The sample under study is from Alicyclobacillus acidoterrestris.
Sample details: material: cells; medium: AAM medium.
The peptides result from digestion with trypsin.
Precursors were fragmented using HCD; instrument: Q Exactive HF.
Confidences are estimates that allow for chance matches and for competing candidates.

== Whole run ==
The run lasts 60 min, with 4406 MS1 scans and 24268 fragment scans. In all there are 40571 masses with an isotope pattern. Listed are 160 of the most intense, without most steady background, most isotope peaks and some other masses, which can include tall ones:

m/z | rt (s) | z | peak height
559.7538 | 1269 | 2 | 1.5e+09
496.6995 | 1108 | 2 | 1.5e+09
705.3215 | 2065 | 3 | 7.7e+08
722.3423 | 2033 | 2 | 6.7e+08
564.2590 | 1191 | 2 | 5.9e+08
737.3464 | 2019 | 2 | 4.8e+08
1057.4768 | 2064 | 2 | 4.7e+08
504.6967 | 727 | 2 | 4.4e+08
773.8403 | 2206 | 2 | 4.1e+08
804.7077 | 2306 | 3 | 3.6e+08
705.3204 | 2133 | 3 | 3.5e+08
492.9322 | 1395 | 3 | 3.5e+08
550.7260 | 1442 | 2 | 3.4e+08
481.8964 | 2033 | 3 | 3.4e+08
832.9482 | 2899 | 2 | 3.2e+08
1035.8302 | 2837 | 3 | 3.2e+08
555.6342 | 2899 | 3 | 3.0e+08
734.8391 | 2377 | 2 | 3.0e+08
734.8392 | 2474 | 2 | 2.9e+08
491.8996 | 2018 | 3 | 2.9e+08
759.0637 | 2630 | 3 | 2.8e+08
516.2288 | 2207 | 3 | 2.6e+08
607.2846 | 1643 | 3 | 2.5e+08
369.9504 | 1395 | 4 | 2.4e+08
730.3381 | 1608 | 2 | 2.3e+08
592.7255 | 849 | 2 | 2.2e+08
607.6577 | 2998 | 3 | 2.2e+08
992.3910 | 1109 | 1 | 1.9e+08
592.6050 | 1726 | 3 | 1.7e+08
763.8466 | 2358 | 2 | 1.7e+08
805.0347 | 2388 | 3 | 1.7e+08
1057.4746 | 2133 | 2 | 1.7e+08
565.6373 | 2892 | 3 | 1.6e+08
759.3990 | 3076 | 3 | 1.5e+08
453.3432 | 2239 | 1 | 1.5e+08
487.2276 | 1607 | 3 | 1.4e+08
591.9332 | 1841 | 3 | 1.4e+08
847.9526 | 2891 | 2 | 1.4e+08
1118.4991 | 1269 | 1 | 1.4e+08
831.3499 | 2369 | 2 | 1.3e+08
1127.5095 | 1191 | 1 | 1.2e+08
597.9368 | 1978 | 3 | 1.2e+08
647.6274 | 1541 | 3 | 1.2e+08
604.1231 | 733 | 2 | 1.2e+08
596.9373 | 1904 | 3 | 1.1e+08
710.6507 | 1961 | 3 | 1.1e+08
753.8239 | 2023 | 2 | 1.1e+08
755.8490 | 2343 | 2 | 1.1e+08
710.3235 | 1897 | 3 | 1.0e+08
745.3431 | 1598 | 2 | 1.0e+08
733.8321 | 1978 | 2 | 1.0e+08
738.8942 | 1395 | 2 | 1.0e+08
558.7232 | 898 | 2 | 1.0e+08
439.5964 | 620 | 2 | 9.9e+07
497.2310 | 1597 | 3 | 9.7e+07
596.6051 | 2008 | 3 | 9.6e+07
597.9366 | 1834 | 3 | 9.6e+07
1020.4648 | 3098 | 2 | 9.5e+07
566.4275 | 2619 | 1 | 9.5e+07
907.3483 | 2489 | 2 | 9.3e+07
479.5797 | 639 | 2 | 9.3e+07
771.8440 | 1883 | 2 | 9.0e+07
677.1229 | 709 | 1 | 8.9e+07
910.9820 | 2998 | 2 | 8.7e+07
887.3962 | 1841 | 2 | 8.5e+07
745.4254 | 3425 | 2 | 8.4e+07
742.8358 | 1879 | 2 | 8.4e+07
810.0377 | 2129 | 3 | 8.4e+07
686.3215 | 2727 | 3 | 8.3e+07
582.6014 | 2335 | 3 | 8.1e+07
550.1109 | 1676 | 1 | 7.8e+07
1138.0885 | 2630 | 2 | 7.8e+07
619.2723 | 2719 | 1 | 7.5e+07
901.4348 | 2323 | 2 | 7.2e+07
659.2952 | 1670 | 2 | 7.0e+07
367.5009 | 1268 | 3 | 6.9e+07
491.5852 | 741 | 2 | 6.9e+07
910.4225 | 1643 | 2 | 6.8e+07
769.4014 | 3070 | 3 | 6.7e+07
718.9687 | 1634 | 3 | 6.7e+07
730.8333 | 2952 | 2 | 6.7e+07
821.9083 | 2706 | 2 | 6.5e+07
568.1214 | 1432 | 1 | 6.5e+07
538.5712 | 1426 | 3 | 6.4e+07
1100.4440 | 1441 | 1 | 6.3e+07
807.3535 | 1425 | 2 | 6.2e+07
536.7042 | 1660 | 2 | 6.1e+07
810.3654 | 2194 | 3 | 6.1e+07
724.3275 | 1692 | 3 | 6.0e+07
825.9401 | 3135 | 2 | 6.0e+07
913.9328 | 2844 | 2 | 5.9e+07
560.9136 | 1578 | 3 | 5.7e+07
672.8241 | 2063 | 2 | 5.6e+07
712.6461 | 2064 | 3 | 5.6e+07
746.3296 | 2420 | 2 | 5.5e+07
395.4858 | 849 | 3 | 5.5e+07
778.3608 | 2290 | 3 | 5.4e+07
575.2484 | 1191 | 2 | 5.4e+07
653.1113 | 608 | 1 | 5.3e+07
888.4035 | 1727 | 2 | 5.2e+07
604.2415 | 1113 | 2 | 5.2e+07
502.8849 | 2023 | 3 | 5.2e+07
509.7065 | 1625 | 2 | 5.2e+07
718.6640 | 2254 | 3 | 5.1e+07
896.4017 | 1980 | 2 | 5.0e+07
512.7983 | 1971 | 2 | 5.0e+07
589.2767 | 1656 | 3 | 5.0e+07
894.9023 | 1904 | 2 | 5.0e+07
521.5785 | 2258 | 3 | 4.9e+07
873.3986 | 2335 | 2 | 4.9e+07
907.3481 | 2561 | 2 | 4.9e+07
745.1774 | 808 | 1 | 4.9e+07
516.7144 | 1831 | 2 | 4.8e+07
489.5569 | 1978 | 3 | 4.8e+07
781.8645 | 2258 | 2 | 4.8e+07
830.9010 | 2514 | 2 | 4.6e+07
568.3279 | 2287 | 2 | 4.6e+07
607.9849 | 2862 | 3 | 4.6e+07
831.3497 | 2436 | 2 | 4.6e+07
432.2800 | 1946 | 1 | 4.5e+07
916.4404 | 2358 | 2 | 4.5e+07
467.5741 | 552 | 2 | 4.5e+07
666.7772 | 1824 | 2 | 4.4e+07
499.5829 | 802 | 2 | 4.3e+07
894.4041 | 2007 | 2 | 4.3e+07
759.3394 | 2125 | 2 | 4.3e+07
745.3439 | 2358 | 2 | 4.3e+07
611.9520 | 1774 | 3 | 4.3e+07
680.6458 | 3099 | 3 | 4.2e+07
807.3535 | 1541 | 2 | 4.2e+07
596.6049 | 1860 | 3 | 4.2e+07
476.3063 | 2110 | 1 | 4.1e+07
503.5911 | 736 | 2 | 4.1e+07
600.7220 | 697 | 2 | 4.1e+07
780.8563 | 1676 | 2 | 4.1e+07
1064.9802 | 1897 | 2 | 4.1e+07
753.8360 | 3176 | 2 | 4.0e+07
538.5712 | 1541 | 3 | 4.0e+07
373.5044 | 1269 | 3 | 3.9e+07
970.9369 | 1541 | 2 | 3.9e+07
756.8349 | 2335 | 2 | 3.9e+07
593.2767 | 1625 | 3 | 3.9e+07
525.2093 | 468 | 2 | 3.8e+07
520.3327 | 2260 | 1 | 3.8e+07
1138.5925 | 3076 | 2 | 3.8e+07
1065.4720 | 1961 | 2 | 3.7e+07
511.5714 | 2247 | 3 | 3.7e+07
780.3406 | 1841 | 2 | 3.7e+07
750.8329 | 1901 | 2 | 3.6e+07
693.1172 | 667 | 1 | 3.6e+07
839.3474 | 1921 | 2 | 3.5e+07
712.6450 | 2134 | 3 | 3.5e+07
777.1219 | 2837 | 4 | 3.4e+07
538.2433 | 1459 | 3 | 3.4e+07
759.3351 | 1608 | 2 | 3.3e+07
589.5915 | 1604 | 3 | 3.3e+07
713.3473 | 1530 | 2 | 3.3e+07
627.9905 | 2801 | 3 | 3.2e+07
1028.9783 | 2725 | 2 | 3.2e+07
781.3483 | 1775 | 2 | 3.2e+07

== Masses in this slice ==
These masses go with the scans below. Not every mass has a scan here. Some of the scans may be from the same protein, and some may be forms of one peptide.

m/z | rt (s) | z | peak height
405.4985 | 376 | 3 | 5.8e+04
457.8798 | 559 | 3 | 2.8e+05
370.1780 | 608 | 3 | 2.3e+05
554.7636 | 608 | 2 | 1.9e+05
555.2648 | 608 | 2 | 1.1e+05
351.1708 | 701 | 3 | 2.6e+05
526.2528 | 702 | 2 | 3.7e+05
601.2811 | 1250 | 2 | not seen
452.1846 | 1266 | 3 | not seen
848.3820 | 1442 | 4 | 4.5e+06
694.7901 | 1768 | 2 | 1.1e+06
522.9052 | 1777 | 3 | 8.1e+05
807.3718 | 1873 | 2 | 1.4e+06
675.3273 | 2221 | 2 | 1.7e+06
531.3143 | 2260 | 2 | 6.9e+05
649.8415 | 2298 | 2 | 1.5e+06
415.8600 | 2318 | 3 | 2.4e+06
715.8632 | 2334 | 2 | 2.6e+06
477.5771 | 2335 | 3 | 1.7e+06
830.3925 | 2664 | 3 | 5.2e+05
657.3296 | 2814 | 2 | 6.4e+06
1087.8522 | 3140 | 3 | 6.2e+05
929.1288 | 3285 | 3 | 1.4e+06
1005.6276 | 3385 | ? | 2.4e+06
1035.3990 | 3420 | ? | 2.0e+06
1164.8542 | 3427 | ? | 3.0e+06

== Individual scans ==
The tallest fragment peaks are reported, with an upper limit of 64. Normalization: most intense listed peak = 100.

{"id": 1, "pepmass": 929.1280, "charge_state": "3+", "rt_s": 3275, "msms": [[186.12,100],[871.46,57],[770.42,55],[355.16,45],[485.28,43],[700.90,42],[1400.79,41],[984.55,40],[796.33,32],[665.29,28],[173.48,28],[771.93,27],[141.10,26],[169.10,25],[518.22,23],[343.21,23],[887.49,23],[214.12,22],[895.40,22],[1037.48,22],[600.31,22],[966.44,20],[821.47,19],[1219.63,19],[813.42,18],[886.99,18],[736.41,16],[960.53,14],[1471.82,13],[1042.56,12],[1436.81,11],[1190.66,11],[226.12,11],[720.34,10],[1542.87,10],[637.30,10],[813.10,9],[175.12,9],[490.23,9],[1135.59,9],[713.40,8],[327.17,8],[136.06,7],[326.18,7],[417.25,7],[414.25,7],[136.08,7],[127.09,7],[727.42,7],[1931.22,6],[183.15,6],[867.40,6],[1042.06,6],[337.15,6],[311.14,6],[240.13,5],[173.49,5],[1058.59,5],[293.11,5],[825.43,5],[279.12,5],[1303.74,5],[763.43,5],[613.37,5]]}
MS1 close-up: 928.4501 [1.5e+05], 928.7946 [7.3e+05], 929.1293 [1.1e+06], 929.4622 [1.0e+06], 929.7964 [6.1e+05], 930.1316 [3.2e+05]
Annotation: none made
Peptide call: unknown

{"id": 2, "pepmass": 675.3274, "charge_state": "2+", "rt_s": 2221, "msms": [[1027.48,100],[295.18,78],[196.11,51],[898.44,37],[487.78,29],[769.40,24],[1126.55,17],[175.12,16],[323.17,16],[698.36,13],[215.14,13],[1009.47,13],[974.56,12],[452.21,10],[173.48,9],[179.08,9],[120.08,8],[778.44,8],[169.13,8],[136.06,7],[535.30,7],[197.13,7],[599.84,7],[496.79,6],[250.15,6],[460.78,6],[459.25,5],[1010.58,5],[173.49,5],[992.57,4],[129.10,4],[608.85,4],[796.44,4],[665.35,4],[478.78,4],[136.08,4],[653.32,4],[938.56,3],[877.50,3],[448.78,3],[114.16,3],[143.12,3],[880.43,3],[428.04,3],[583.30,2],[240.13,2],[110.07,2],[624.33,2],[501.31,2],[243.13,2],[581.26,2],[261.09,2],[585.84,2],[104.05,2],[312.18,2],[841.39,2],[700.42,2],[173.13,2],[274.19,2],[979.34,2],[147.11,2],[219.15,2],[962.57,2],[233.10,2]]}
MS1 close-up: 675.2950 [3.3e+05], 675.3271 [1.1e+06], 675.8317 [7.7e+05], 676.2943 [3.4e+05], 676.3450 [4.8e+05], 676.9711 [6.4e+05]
Annotation: none made
Peptide call: no peptide assigned

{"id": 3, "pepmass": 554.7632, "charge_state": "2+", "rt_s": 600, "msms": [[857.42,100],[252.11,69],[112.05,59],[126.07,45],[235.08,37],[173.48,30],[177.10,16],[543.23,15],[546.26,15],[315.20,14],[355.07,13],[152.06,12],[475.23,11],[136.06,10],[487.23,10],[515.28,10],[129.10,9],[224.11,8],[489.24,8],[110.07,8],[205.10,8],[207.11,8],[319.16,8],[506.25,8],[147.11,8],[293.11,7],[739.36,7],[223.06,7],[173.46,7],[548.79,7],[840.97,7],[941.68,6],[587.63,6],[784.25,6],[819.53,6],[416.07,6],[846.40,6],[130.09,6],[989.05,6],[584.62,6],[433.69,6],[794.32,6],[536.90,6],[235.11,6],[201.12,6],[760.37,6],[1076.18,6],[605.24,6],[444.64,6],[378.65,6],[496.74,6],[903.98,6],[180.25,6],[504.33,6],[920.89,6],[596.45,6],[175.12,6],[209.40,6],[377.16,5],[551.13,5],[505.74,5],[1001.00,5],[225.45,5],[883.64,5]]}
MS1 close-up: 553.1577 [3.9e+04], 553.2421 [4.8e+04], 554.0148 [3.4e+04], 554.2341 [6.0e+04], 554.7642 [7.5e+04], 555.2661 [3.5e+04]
Annotation: imm(H) = 110.07, y1-H2O = 129.10, y1-NH3 = 130.09, y1 = 147.11, y2-NH3 = 201.12, a2 = 224.11, b2-NH3 = 235.08, b2 = 252.11, y3 = 315.20, y4 = 475.23, PGEVC[Carbamidomethyl] internal = 543.23, p-NH3++ = 546.26, y7 = 760.37, b7 = 794.32, y8 = 857.42
Peptide call: NHPGEVC[Carbamidomethyl]PAK
Confidence: 0.99

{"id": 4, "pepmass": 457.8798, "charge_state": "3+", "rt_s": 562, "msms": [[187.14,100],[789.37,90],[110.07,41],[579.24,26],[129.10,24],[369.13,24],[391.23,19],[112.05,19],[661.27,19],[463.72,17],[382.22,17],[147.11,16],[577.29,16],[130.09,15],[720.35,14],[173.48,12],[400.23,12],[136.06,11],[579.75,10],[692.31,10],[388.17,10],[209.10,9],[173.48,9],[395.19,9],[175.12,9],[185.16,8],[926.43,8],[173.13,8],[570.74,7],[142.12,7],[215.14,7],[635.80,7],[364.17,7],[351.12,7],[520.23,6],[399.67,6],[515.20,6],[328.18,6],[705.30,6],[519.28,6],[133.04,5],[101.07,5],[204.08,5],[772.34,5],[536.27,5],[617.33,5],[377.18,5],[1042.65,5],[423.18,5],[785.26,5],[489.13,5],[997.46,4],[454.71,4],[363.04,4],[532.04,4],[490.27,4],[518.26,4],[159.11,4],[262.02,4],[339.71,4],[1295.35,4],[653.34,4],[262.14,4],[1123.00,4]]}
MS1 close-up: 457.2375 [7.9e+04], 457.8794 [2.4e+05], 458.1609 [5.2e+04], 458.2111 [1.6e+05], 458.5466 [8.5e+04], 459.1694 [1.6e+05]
Annotation: imm(H) = 110.07, y1-H2O = 129.10, y1-NH3 = 130.09, imm(C(cam)) = 133.04, y1 = 147.11, a2 = 187.14, AH internal = 209.10, b2 = 215.14, C[Carbamidomethyl]AH internal = 369.13, y6++ = 395.19, y3-NH3 = 400.23, y7-H2O++ = 454.71, y7++ = 463.72, y9-NH3++ = 570.74, y4 = 577.29, y9++ = 579.24, y10++ = 635.80, y5 = 692.31, y6-NH3 = 772.34, y6 = 789.37, y7 = 926.43, y8 = 997.46
Peptide call: TIC[Carbamidomethyl]AHPDC[Carbamidomethyl]NRK
Confidence: 0.99

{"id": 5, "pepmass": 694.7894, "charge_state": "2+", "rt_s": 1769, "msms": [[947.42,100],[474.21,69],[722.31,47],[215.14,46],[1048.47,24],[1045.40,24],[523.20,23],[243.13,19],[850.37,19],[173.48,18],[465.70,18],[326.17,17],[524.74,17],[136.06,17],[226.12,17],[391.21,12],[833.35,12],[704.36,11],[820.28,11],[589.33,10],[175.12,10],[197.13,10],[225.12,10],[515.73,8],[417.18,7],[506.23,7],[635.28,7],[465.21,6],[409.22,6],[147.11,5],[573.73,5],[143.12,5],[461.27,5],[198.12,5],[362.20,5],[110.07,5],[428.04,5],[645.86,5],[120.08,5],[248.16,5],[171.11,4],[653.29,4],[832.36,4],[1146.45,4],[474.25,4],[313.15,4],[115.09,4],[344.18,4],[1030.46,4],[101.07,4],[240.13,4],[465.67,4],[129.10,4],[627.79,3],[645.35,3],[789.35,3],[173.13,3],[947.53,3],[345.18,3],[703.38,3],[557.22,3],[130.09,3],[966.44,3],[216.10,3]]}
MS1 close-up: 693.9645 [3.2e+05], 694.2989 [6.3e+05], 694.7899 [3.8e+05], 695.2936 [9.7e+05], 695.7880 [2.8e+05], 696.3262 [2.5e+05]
Annotation: imm(Q) = 101.07, imm(F) = 120.08, y1 = 175.12, PQ-CO internal = 198.12, a2 = 215.14, b2-H2O = 225.12, PQ internal = 226.12, b2 = 243.13, b3-H2O = 326.17, b3 = 344.18, y3-H2O = 391.21, y3 = 409.22, y7-H2O++ = 465.67, y8-H3PO4++ = 474.21, y4-H2O = 506.23, y8++ = 523.20, y9-H3PO4++ = 524.74, y9++ = 573.73, y5-H2O = 635.28, y5 = 653.29, y6-H3PO4 = 722.31, y6 = 820.28, y7-H3PO4 = 850.37, y8-H3PO4 = 947.42, y8 = 1045.40, y9-H3PO4 = 1048.47, y9 = 1146.45
Peptide call: EITPQS[Phospho]EDFSR
Confidence: 0.55
Other possibilities: EITPQSEDFS[Phospho]R (0.45)
These differ only in where the modification sits.

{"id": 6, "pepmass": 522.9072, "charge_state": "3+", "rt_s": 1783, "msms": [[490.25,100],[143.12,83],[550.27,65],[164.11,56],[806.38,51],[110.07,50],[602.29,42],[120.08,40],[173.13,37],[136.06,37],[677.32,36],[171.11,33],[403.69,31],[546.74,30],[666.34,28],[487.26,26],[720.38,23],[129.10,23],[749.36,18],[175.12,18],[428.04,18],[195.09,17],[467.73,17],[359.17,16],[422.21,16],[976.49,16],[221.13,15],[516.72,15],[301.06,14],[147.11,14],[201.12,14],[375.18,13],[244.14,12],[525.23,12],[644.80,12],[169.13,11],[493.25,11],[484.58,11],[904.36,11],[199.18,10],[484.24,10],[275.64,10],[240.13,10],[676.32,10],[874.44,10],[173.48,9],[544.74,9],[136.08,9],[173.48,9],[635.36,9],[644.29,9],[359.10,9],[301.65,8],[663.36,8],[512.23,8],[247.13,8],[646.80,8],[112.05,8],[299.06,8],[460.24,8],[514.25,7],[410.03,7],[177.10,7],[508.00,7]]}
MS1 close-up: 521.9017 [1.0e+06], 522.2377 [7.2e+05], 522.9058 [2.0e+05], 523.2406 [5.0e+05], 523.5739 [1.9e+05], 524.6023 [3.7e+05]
Annotation: imm(H) = 110.07, imm(F) = 120.08, GL-CO internal = 143.12, GL internal = 171.11, y1 = 175.12, b2 = 195.09, y2-H3PO4 = 244.14, b5++ = 247.13, b6++ = 275.64, y5-H3PO4++ = 301.65, y3-H3PO4 = 359.17, y6-H3PO4++ = 375.18, y7-H3PO4++ = 403.69, b4 = 422.21, y8-H3PO4++ = 460.24, y4-H3PO4 = 487.26, p-H3PO4+++ = 490.25, b5 = 493.25, b6 = 550.27, y5-H3PO4 = 602.29, a7 = 635.36, b7 = 663.36, y13-H3PO4++ = 666.34, b8 = 720.38, y6-H3PO4 = 749.36, y7-H3PO4 = 806.38, y7 = 904.36, y9-H3PO4 = 976.49
Peptide call: HGLNAGLGFDKDS[Phospho]R
Confidence: 0.99

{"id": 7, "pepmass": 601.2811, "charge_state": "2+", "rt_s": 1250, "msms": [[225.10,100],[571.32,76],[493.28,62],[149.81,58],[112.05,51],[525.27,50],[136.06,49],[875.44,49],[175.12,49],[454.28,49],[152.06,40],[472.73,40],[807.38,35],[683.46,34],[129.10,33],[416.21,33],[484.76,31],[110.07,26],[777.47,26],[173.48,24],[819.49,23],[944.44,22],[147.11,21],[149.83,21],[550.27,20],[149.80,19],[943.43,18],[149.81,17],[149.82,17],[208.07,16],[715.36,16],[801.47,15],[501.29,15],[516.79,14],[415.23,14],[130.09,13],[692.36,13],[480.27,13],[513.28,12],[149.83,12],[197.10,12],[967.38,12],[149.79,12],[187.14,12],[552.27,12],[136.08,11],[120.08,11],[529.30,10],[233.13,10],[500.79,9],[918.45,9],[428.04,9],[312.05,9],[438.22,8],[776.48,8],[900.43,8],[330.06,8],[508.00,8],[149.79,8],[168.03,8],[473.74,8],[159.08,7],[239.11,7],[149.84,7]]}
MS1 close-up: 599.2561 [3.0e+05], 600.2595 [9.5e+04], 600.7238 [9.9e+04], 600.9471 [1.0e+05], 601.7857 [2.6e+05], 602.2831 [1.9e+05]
Annotation: imm(H) = 110.07, y1 = 175.12, y8++ = 472.73, y6 = 692.36, y7 = 807.38, y8 = 944.44
Peptide call: AWHDTSDTIR
Confidence: 0.70
Other possibilities: something else (0.30)

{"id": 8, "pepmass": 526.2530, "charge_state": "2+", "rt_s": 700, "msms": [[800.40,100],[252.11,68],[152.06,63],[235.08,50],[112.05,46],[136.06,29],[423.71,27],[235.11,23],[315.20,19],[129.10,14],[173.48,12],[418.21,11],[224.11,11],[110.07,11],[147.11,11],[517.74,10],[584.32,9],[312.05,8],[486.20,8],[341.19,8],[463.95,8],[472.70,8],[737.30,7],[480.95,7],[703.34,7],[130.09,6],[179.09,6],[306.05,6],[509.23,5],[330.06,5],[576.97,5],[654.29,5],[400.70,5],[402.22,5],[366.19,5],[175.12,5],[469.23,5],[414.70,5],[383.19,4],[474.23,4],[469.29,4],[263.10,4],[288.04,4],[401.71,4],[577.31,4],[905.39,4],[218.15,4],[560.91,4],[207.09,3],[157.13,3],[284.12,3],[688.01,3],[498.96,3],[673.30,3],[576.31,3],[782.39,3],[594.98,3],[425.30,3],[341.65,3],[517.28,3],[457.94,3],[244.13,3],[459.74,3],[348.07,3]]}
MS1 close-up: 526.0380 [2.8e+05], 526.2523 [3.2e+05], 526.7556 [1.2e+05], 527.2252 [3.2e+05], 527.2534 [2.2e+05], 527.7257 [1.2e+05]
Compared with scan 3, this peptide measures about 57.02 Da lighter. Shared peaks include that scan's b2, y1 and y3. Moved by the same mass: scan 3's b7 to 737.30, y4 to 418.21, y7 to 703.34, y8 to 800.40.
Annotation: imm(H) = 110.07, y1-H2O = 129.10, y1-NH3 = 130.09, y1 = 147.11, y2 = 218.15, a2 = 224.11, b2-NH3 = 235.08, b2 = 252.11, PGE internal = 284.12, y3 = 315.20, PGEV internal = 383.19, y8++ = 400.70, y4 = 418.21, y9++ = 469.23, PGEVC internal = 486.20, y5 = 517.28, p-NH3++ = 517.74, y7 = 703.34, b7 = 737.30, y8-H2O = 782.39, y8 = 800.40, b9 = 905.39
Peptide call: NHPGEVCPAK
Confidence: 0.99

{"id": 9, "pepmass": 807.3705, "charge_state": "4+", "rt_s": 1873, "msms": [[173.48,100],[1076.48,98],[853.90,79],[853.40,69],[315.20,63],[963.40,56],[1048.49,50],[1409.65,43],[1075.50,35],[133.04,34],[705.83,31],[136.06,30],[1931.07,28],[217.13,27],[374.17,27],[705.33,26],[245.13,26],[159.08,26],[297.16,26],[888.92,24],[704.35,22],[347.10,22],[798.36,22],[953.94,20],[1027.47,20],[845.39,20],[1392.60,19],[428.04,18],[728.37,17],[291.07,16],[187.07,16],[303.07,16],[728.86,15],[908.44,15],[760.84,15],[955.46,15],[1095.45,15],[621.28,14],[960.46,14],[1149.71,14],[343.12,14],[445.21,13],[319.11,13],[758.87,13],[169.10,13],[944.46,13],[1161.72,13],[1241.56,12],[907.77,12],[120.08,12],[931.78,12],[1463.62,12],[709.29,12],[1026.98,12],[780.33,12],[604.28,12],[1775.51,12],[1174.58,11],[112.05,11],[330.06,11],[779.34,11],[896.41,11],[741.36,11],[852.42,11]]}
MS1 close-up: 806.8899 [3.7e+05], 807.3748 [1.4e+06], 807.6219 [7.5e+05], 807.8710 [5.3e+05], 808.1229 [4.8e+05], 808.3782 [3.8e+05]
Annotation: imm(F) = 120.08, imm(C(cam)) = 133.04, a2 = 159.08, AP internal = 169.10, b2 = 187.07, PF-CO internal = 217.13, PF internal = 245.13, PAQ internal = 297.16, y3 = 315.20, a3 = 319.11, b3 = 347.10, PFE internal = 374.17, PFEA internal = 445.21, y10++ = 621.28, y12++ = 705.33, y12++ isotope = 705.83, b14++ = 760.84, y7 = 845.39, y15++ = 853.40, y15++ isotope = 853.90, y16++ = 888.92, y24+++ = 907.77, y8 = 944.46, y26+++ = 960.46, b9 = 963.40, y18++ = 1026.98, a10 = 1048.49, y19++ = 1075.50, b10 = 1076.48, y10 = 1241.56, y12-NH3 = 1392.60, y12 = 1409.65
Peptide call: DAC[Carbamidomethyl]SATSRNIPFEAPAQPAHC[Carbamidomethyl]VNC[Carbamidomethyl]QQPAK with an M+1 precursor
Confidence: 0.90

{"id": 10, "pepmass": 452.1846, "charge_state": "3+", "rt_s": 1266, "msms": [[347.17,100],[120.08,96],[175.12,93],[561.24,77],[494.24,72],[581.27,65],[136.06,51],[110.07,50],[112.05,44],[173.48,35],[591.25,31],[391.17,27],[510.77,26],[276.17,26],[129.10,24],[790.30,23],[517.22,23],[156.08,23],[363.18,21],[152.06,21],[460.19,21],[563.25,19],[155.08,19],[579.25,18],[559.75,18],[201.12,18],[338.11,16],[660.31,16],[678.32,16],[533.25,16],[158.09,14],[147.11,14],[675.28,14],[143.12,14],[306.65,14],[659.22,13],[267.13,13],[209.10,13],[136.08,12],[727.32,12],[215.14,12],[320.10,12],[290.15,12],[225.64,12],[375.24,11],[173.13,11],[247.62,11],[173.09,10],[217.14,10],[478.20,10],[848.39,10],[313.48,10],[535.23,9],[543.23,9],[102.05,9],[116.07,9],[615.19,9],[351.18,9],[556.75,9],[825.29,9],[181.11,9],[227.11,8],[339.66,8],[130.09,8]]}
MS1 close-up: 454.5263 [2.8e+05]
Annotation: a1 = 102.05, imm(H) = 110.07, imm(F) = 120.08, y1-NH3 = 158.09, a2 = 173.09, y1 = 175.12, AH-CO internal = 181.11, AH internal = 209.10, y4++ = 247.62, y2 = 290.15, y6++ = 339.66, y3 = 347.17, b4-H2O = 391.17, b5-H3PO4 = 478.20, y4 = 494.24, y5-H2O = 563.25, b6-H3PO4 = 579.25, y5 = 581.27, b6-H2O = 659.22, y6-H2O = 660.31, y6 = 678.32, y8-H3PO4 = 848.39
Peptide call: EAAHS[Phospho]TPSFGDR
Confidence: 0.60
Other possibilities: EAAHST[Phospho]PSFGDR (0.35)
These differ only in where the modification sits.

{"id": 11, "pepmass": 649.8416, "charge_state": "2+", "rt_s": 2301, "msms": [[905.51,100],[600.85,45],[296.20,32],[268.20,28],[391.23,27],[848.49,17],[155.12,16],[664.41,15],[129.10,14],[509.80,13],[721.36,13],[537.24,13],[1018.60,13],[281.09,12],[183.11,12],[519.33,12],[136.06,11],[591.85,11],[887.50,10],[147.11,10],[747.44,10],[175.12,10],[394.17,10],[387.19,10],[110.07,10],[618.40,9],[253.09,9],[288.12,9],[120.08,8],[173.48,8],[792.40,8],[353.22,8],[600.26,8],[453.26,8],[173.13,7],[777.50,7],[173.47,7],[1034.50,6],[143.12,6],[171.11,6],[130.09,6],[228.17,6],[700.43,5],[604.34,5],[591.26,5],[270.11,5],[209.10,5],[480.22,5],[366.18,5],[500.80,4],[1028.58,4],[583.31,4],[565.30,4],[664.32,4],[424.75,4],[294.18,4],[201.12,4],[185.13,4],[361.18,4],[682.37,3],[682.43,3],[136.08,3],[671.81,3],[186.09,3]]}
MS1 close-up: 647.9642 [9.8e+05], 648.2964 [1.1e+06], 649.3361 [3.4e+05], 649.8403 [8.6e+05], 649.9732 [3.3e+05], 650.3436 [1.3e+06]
Annotation: imm(F) = 120.08, y1-H2O = 129.10, y1-NH3 = 130.09, IG-CO internal = 143.12, y1 = 147.11, IG internal = 171.11, b2-H3PO4 = 183.11, VK internal = 228.17, a2 = 253.09, GTE-H2O internal = 270.11, b2 = 281.09, GTE internal = 288.12, y2 = 294.18, b3-H3PO4 = 296.20, b4-H3PO4 = 353.22, a3 = 366.18, GTEV internal = 387.19, y3 = 391.23, b3 = 394.17, y7++ = 424.75, y8++ = 453.26, y9-H2O++ = 500.80, y9++ = 509.80, y4 = 519.33, b6-H3PO4 = 583.31, p-H3PO4++ = 600.85, y5 = 618.40, b7-H3PO4 = 682.37, y6 = 747.44, y7 = 848.49, y8-H2O = 887.50, y8 = 905.51, y9 = 1018.60
Peptide call: S[Phospho]LIGTEVKPFK
Confidence: 0.99

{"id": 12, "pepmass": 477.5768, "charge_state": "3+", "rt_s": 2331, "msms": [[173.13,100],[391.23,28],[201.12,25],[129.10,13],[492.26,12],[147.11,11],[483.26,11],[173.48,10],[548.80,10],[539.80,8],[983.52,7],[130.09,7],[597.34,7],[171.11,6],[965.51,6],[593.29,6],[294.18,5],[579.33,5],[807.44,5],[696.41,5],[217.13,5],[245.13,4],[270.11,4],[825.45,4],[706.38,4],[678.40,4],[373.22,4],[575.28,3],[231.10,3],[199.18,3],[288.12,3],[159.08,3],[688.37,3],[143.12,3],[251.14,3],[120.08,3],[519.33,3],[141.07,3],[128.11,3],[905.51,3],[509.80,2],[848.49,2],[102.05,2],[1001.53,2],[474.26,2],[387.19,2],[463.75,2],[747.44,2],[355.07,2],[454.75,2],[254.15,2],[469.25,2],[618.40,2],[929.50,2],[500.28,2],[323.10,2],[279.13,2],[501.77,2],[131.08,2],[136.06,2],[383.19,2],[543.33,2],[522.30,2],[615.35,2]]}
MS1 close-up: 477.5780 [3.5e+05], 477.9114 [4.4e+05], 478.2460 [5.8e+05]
Annotation: imm(E) = 102.05, imm(F) = 120.08, y1-H2O = 129.10, y1-NH3 = 130.09, y1 = 147.11, y2 = 294.18, y3-H2O = 373.22, y3 = 391.23, y9++ = 509.80, y4 = 519.33, y5 = 618.40, y6 = 747.44, y7 = 848.49, y8 = 905.51
Peptide call: MS[Phospho]LIGTEVKPFK with an M+1 precursor
Confidence: 0.98

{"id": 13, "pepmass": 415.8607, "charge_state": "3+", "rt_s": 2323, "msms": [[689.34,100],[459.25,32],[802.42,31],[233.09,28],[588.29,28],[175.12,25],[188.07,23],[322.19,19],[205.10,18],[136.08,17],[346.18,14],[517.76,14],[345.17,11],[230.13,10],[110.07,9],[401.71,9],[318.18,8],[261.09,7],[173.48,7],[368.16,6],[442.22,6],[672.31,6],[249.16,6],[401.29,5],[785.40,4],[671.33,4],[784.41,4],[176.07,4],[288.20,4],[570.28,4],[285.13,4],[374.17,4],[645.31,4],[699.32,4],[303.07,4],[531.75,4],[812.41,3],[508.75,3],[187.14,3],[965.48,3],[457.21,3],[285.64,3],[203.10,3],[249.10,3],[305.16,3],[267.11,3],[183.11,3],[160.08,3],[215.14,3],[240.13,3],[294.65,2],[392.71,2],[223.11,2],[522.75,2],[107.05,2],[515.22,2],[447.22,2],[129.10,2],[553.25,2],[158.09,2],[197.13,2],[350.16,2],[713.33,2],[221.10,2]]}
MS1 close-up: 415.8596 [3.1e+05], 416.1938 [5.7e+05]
Annotation: imm(H) = 110.07, imm(Y) = 136.08, y1-NH3 = 158.09, y1 = 175.12, b2-H3PO4 = 183.11, LT-CO internal = 187.14, LT-H2O internal = 197.13, LT internal = 215.14, y3++ = 230.13, EH-H2O internal = 249.10, EH internal = 267.11, HF internal = 285.13, y4-H2O++ = 285.64, y4++ = 294.65, y2-NH3 = 305.16, y2 = 322.19, y5++ = 345.17, b3-H3PO4 = 346.18, TEH internal = 368.16, y6-H2O++ = 392.71, y6++ = 401.71, y3-NH3 = 442.22, y3 = 459.25, TEHF internal = 515.22, y8-H3PO4++ = 517.76, y4-H2O = 570.28, y4 = 588.29, y5-H2O = 671.33, y5-NH3 = 672.31, y5 = 689.34, y6-H2O = 784.41, y6-NH3 = 785.40, y6 = 802.42, y7 = 965.48
Peptide call: IS[Phospho]YLTEHFR
Confidence: 0.99

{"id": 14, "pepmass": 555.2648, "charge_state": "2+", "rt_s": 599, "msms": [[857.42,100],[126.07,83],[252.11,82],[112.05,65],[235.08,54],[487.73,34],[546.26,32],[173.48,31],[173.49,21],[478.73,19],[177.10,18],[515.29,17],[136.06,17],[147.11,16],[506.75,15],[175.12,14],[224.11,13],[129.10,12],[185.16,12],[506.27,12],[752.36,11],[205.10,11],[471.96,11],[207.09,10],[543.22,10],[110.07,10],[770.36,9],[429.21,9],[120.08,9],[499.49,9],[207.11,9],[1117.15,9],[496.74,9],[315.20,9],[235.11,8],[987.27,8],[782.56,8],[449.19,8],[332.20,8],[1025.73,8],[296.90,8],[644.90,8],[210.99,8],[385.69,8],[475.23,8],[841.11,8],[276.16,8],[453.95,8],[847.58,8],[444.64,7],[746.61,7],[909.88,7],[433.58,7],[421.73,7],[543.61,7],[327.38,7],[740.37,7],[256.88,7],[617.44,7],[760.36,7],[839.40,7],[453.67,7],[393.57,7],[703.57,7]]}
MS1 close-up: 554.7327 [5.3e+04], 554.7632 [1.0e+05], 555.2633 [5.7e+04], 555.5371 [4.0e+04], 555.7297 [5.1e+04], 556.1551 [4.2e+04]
Annotation: imm(H) = 110.07, y1-H2O = 129.10, y1 = 147.11, a2 = 224.11, b2-NH3 = 235.08, b2 = 252.11, y3 = 315.20, y8++ = 429.21, y4 = 475.23, PGEVC[Carbamidomethyl] internal = 543.22, y7 = 760.36, y8-H2O = 839.40, y8 = 857.42
Peptide call: NHPGEVC[Carbamidomethyl]PAK with an M+1 precursor
Confidence: 0.99

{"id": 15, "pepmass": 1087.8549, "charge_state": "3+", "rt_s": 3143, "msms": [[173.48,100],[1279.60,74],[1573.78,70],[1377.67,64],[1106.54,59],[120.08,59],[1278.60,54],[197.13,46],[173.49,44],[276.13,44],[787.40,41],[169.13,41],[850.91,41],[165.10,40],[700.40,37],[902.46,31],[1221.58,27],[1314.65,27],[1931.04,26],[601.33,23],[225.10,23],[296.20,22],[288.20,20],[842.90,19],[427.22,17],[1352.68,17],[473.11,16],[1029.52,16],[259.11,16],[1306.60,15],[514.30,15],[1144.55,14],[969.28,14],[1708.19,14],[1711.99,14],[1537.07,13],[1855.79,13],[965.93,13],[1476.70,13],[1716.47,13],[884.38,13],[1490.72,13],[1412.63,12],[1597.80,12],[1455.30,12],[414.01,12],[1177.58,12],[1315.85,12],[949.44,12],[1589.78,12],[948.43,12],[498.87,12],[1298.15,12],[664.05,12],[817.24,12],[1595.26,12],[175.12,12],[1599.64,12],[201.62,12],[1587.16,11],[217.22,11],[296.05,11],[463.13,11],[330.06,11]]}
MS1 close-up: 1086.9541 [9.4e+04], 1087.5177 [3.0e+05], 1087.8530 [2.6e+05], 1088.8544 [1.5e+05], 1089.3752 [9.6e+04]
Annotation: none made
Peptide call: unassigned

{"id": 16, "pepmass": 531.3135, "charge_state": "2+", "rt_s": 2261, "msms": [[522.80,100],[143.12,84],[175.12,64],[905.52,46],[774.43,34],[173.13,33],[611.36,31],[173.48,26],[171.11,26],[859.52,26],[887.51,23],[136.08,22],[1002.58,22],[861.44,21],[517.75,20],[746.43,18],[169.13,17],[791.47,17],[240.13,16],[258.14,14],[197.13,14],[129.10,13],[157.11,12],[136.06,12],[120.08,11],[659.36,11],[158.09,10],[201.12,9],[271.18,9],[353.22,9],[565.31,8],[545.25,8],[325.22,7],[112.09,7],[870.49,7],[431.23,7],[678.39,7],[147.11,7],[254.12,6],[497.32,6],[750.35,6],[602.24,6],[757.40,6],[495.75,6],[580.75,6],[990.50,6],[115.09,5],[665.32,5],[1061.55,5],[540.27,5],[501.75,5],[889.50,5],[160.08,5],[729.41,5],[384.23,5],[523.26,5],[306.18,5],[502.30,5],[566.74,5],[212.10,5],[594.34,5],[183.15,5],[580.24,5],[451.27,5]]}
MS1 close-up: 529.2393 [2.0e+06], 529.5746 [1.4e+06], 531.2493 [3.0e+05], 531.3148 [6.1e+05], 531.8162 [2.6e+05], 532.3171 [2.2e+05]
Annotation: imm(R-NH3) = 112.09, imm(Y) = 136.08, y1-H2O = 157.11, y1-NH3 = 158.09, y1 = 175.12, b2-NH3 = 254.12, y2-NH3 = 271.18, b5++ = 306.18, b3 = 384.23, y3 = 451.27, b4 = 497.32, p-NH3++ = 522.80, y4 = 565.31, b5-NH3 = 594.34, b5 = 611.36, y5 = 678.39, a6 = 746.43, b6-NH3 = 757.40, b6 = 774.43, y6 = 791.47, a7 = 859.52, b7-NH3 = 870.49, b7 = 887.51, y7 = 905.52
Peptide call: RNLLNYLR
Confidence: 0.99

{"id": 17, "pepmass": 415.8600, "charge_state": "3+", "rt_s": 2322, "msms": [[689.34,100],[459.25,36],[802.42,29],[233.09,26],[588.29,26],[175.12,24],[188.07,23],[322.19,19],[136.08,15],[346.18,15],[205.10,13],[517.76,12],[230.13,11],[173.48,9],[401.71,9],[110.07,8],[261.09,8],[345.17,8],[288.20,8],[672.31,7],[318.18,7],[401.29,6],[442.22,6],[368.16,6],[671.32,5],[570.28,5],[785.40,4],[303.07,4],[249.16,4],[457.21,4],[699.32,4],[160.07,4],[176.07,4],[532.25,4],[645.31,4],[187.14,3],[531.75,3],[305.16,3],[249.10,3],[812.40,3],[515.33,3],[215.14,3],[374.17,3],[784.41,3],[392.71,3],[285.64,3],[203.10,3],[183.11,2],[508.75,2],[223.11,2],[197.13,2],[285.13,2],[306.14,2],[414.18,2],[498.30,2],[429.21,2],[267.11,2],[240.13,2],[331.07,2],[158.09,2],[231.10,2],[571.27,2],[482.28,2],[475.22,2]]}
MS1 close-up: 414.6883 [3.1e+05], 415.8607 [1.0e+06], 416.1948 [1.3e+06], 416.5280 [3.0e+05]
The same precursor as scan 13 and at about the same time. Shared peaks include that scan's y2, y3, y3++, y4, y5, y5++, y6 and y6++.
Annotation: imm(H) = 110.07, imm(Y) = 136.08, y1-NH3 = 158.09, y1 = 175.12, b2-H3PO4 = 183.11, LT-CO internal = 187.14, LT-H2O internal = 197.13, TE-CO internal = 203.10, LT internal = 215.14, y3++ = 230.13, TE internal = 231.10, EH-H2O internal = 249.10, EH internal = 267.11, HF internal = 285.13, y4-H2O++ = 285.64, S[Phospho]Y-CO internal = 303.07, y2-NH3 = 305.16, y2 = 322.19, S[Phospho]Y internal = 331.07, y5++ = 345.17, b3-H3PO4 = 346.18, TEH internal = 368.16, y6-H2O++ = 392.71, y6++ = 401.71, EHF internal = 414.18, y3-NH3 = 442.22, y3 = 459.25, y8-H3PO4++ = 517.76, y4-H2O = 570.28, y4 = 588.29, y5-H2O = 671.32, y5-NH3 = 672.31, y5 = 689.34, y6-H2O = 784.41, y6-NH3 = 785.40, y6 = 802.42
Peptide call: IS[Phospho]YLTEHFR
Confidence: 0.99

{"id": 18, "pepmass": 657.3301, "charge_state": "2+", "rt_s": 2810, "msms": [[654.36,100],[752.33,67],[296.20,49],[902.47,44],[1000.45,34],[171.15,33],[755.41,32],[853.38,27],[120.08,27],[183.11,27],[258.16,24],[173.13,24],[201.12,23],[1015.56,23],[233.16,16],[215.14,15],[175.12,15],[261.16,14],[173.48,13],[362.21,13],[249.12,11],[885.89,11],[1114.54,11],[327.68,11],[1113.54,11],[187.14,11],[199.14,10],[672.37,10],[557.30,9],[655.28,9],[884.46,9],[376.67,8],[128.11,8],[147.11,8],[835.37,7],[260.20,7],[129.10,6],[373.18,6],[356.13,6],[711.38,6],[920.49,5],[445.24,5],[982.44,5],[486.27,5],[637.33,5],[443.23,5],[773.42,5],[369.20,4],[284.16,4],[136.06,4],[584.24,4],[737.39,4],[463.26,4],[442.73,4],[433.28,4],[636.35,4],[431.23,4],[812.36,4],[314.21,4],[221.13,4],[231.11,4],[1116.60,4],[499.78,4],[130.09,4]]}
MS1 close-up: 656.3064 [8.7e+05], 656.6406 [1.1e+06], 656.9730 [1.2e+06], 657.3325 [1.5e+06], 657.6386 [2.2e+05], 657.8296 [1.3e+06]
Annotation: imm(F) = 120.08, a2 = 173.13, y1 = 175.12, b2-H2O = 183.11, TL-CO internal = 187.14, b2 = 201.12, TL internal = 215.14, FT-CO internal = 221.13, FT-H2O internal = 231.11, LF-CO internal = 233.16, FT internal = 249.12, y2-H3PO4 = 258.16, LF internal = 261.16, b3-H2O = 296.20, b3 = 314.21, y6-H3PO4++ = 327.68, y2 = 356.13, TLF internal = 362.21, y3-H3PO4 = 373.18, y6++ = 376.67, TLFT internal = 463.26, y4-H3PO4 = 486.27, y5-H3PO4 = 557.30, y4 = 584.24, y6-H3PO4 = 654.36, y5 = 655.28, y6 = 752.33, y7-H3PO4 = 755.41, y7-H2O = 835.37, y7 = 853.38, y8-H3PO4 = 902.47, y8-H2O = 982.44, y8 = 1000.45, y9-H3PO4 = 1015.56, y9 = 1113.54, y9 isotope = 1114.54, y10-H3PO4 = 1116.60
Peptide call: VTLFTPAIDT[Phospho]R
Confidence: 0.99

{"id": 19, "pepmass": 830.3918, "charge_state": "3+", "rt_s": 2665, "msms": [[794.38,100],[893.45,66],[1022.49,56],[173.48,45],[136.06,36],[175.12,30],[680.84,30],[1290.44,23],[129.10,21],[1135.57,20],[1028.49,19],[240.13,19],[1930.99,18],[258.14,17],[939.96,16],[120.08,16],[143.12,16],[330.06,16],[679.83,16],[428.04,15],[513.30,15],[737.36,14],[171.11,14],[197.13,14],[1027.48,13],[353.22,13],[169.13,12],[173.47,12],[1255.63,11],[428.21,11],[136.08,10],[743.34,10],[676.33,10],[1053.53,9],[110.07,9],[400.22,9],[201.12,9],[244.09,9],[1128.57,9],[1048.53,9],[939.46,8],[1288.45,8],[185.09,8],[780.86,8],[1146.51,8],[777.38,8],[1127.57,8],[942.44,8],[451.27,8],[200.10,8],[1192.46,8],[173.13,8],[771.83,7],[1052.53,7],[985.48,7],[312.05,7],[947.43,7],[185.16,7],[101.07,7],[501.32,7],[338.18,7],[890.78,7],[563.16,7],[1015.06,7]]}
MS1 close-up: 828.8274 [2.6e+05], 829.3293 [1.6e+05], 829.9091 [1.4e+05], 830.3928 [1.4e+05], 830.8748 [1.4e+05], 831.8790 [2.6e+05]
Annotation: imm(Q) = 101.07, imm(Y) = 136.08, y1 = 175.12, y2 = 338.18, GVPV internal = 353.22, KDGV internal = 400.22, GEQI internal = 428.21, y3 = 451.27, b5 = 513.30, y6 = 737.36, y7 = 794.38, y8 = 893.45, y17-H3PO4++ = 939.46, y17-H3PO4++ isotope = 939.96, y9 = 1022.49, b11-H3PO4 = 1127.57, b11-H3PO4 isotope = 1128.57, y10 = 1135.57, b12-H3PO4 = 1255.63
Peptide call: IKDGVPVYS[Phospho]GEQIEVGGNDLYR with an M+1 precursor
Confidence: 0.90

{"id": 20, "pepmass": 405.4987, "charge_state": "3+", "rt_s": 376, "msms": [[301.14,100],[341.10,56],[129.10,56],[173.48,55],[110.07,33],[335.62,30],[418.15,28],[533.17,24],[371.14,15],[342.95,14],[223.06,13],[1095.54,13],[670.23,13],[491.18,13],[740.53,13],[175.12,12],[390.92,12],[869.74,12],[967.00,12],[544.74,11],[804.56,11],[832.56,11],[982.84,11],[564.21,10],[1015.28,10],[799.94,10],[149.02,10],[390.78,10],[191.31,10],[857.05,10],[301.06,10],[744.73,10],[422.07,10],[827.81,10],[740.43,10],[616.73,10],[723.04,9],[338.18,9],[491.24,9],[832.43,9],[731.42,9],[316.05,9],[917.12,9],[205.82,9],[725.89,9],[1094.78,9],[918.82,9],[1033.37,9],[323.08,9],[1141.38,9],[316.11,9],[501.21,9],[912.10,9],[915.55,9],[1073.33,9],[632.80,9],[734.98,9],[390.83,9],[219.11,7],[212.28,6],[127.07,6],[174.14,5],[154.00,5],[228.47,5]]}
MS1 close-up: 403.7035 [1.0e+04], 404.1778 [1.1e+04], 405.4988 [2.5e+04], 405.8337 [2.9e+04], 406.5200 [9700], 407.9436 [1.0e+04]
Annotation: imm(H) = 110.07, y1 = 175.12, y4++ = 335.62, y5++ = 371.14, y2 = 418.15, y7-H2O++ = 491.18, y3 = 533.17, y4 = 670.23
Peptide call: SKEEAHDY[Phospho]R
Confidence: 0.98

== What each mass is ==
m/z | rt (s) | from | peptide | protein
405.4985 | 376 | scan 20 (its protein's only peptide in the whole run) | SKEEAHDY[Phospho]R | gatB (rests on one peptide)
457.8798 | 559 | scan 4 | TIC[Carbamidomethyl]AHPDC[Carbamidomethyl]NRK | tdk
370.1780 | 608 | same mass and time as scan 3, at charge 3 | NHPGEVC[Carbamidomethyl]PAK | ahpC
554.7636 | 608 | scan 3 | NHPGEVC[Carbamidomethyl]PAK | ahpC
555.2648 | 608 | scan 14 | NHPGEVC[Carbamidomethyl]PAK with an M+1 precursor | ahpC
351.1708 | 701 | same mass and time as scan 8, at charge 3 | NHPGEVCPAK | ahpC
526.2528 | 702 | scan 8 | NHPGEVCPAK | ahpC
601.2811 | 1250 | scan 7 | AWHDTSDTIR (uncertain) | ahpC, if the peptide is right
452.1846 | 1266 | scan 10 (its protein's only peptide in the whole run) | EAAHS[Phospho]TPSFGDR (site uncertain) | hemB (rests on one peptide)
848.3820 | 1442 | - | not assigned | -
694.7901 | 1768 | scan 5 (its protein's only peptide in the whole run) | EITPQS[Phospho]EDFSR (site uncertain) | proS (rests on one peptide)
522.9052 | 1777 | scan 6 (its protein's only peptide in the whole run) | HGLNAGLGFDKDS[Phospho]R | cysC (rests on one peptide)
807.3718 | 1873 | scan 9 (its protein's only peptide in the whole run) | DAC[Carbamidomethyl]SATSRNIPFEAPAQPAHC[Carbamidomethyl]VNC[Carbamidomethyl]QQPAK with an M+1 precursor | proS (rests on one peptide)
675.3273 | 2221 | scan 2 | not assigned | -
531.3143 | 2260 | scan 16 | RNLLNYLR | rpsO
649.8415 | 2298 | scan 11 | S[Phospho]LIGTEVKPFK | ahpC
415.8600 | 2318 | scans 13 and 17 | IS[Phospho]YLTEHFR | rpsO
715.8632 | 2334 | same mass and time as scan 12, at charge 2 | MS[Phospho]LIGTEVKPFK with an M+1 precursor | ahpC
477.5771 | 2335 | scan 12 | MS[Phospho]LIGTEVKPFK with an M+1 precursor | ahpC
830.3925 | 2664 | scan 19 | IKDGVPVYS[Phospho]GEQIEVGGNDLYR with an M+1 precursor | tdk
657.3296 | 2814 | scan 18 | VTLFTPAIDT[Phospho]R | tdk
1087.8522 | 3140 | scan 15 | not assigned | -
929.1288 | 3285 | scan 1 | not assigned | -
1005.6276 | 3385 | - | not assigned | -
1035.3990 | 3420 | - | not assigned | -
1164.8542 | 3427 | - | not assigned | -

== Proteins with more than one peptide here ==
- Scans 3, 8, 11, 12 and 14: 3 peptides of Alkyl hydroperoxide reductase C (ahpC, T0CIG8). These scans cover residues 1-12 and 160-169 of its 187 residues. Scan 7 may belong here too.
- Scans 4, 18 and 19: 3 peptides of Thymidine kinase (tdk, T0CAI2). These scans cover residues 33-43, 139-149 and 156-177 of its 193 residues.
- Scans 5 and 9: 2 peptides of Proline--tRNA ligase (proS, T0BTV5). These scans cover residues 11-21 and 446-474 of its 483 residues.
- Scans 13, 16 and 17: 2 peptides of Small ribosomal subunit protein uS15 (rpsO, T0D922). These scans cover residues 35-43 and 63-70 of its 88 residues.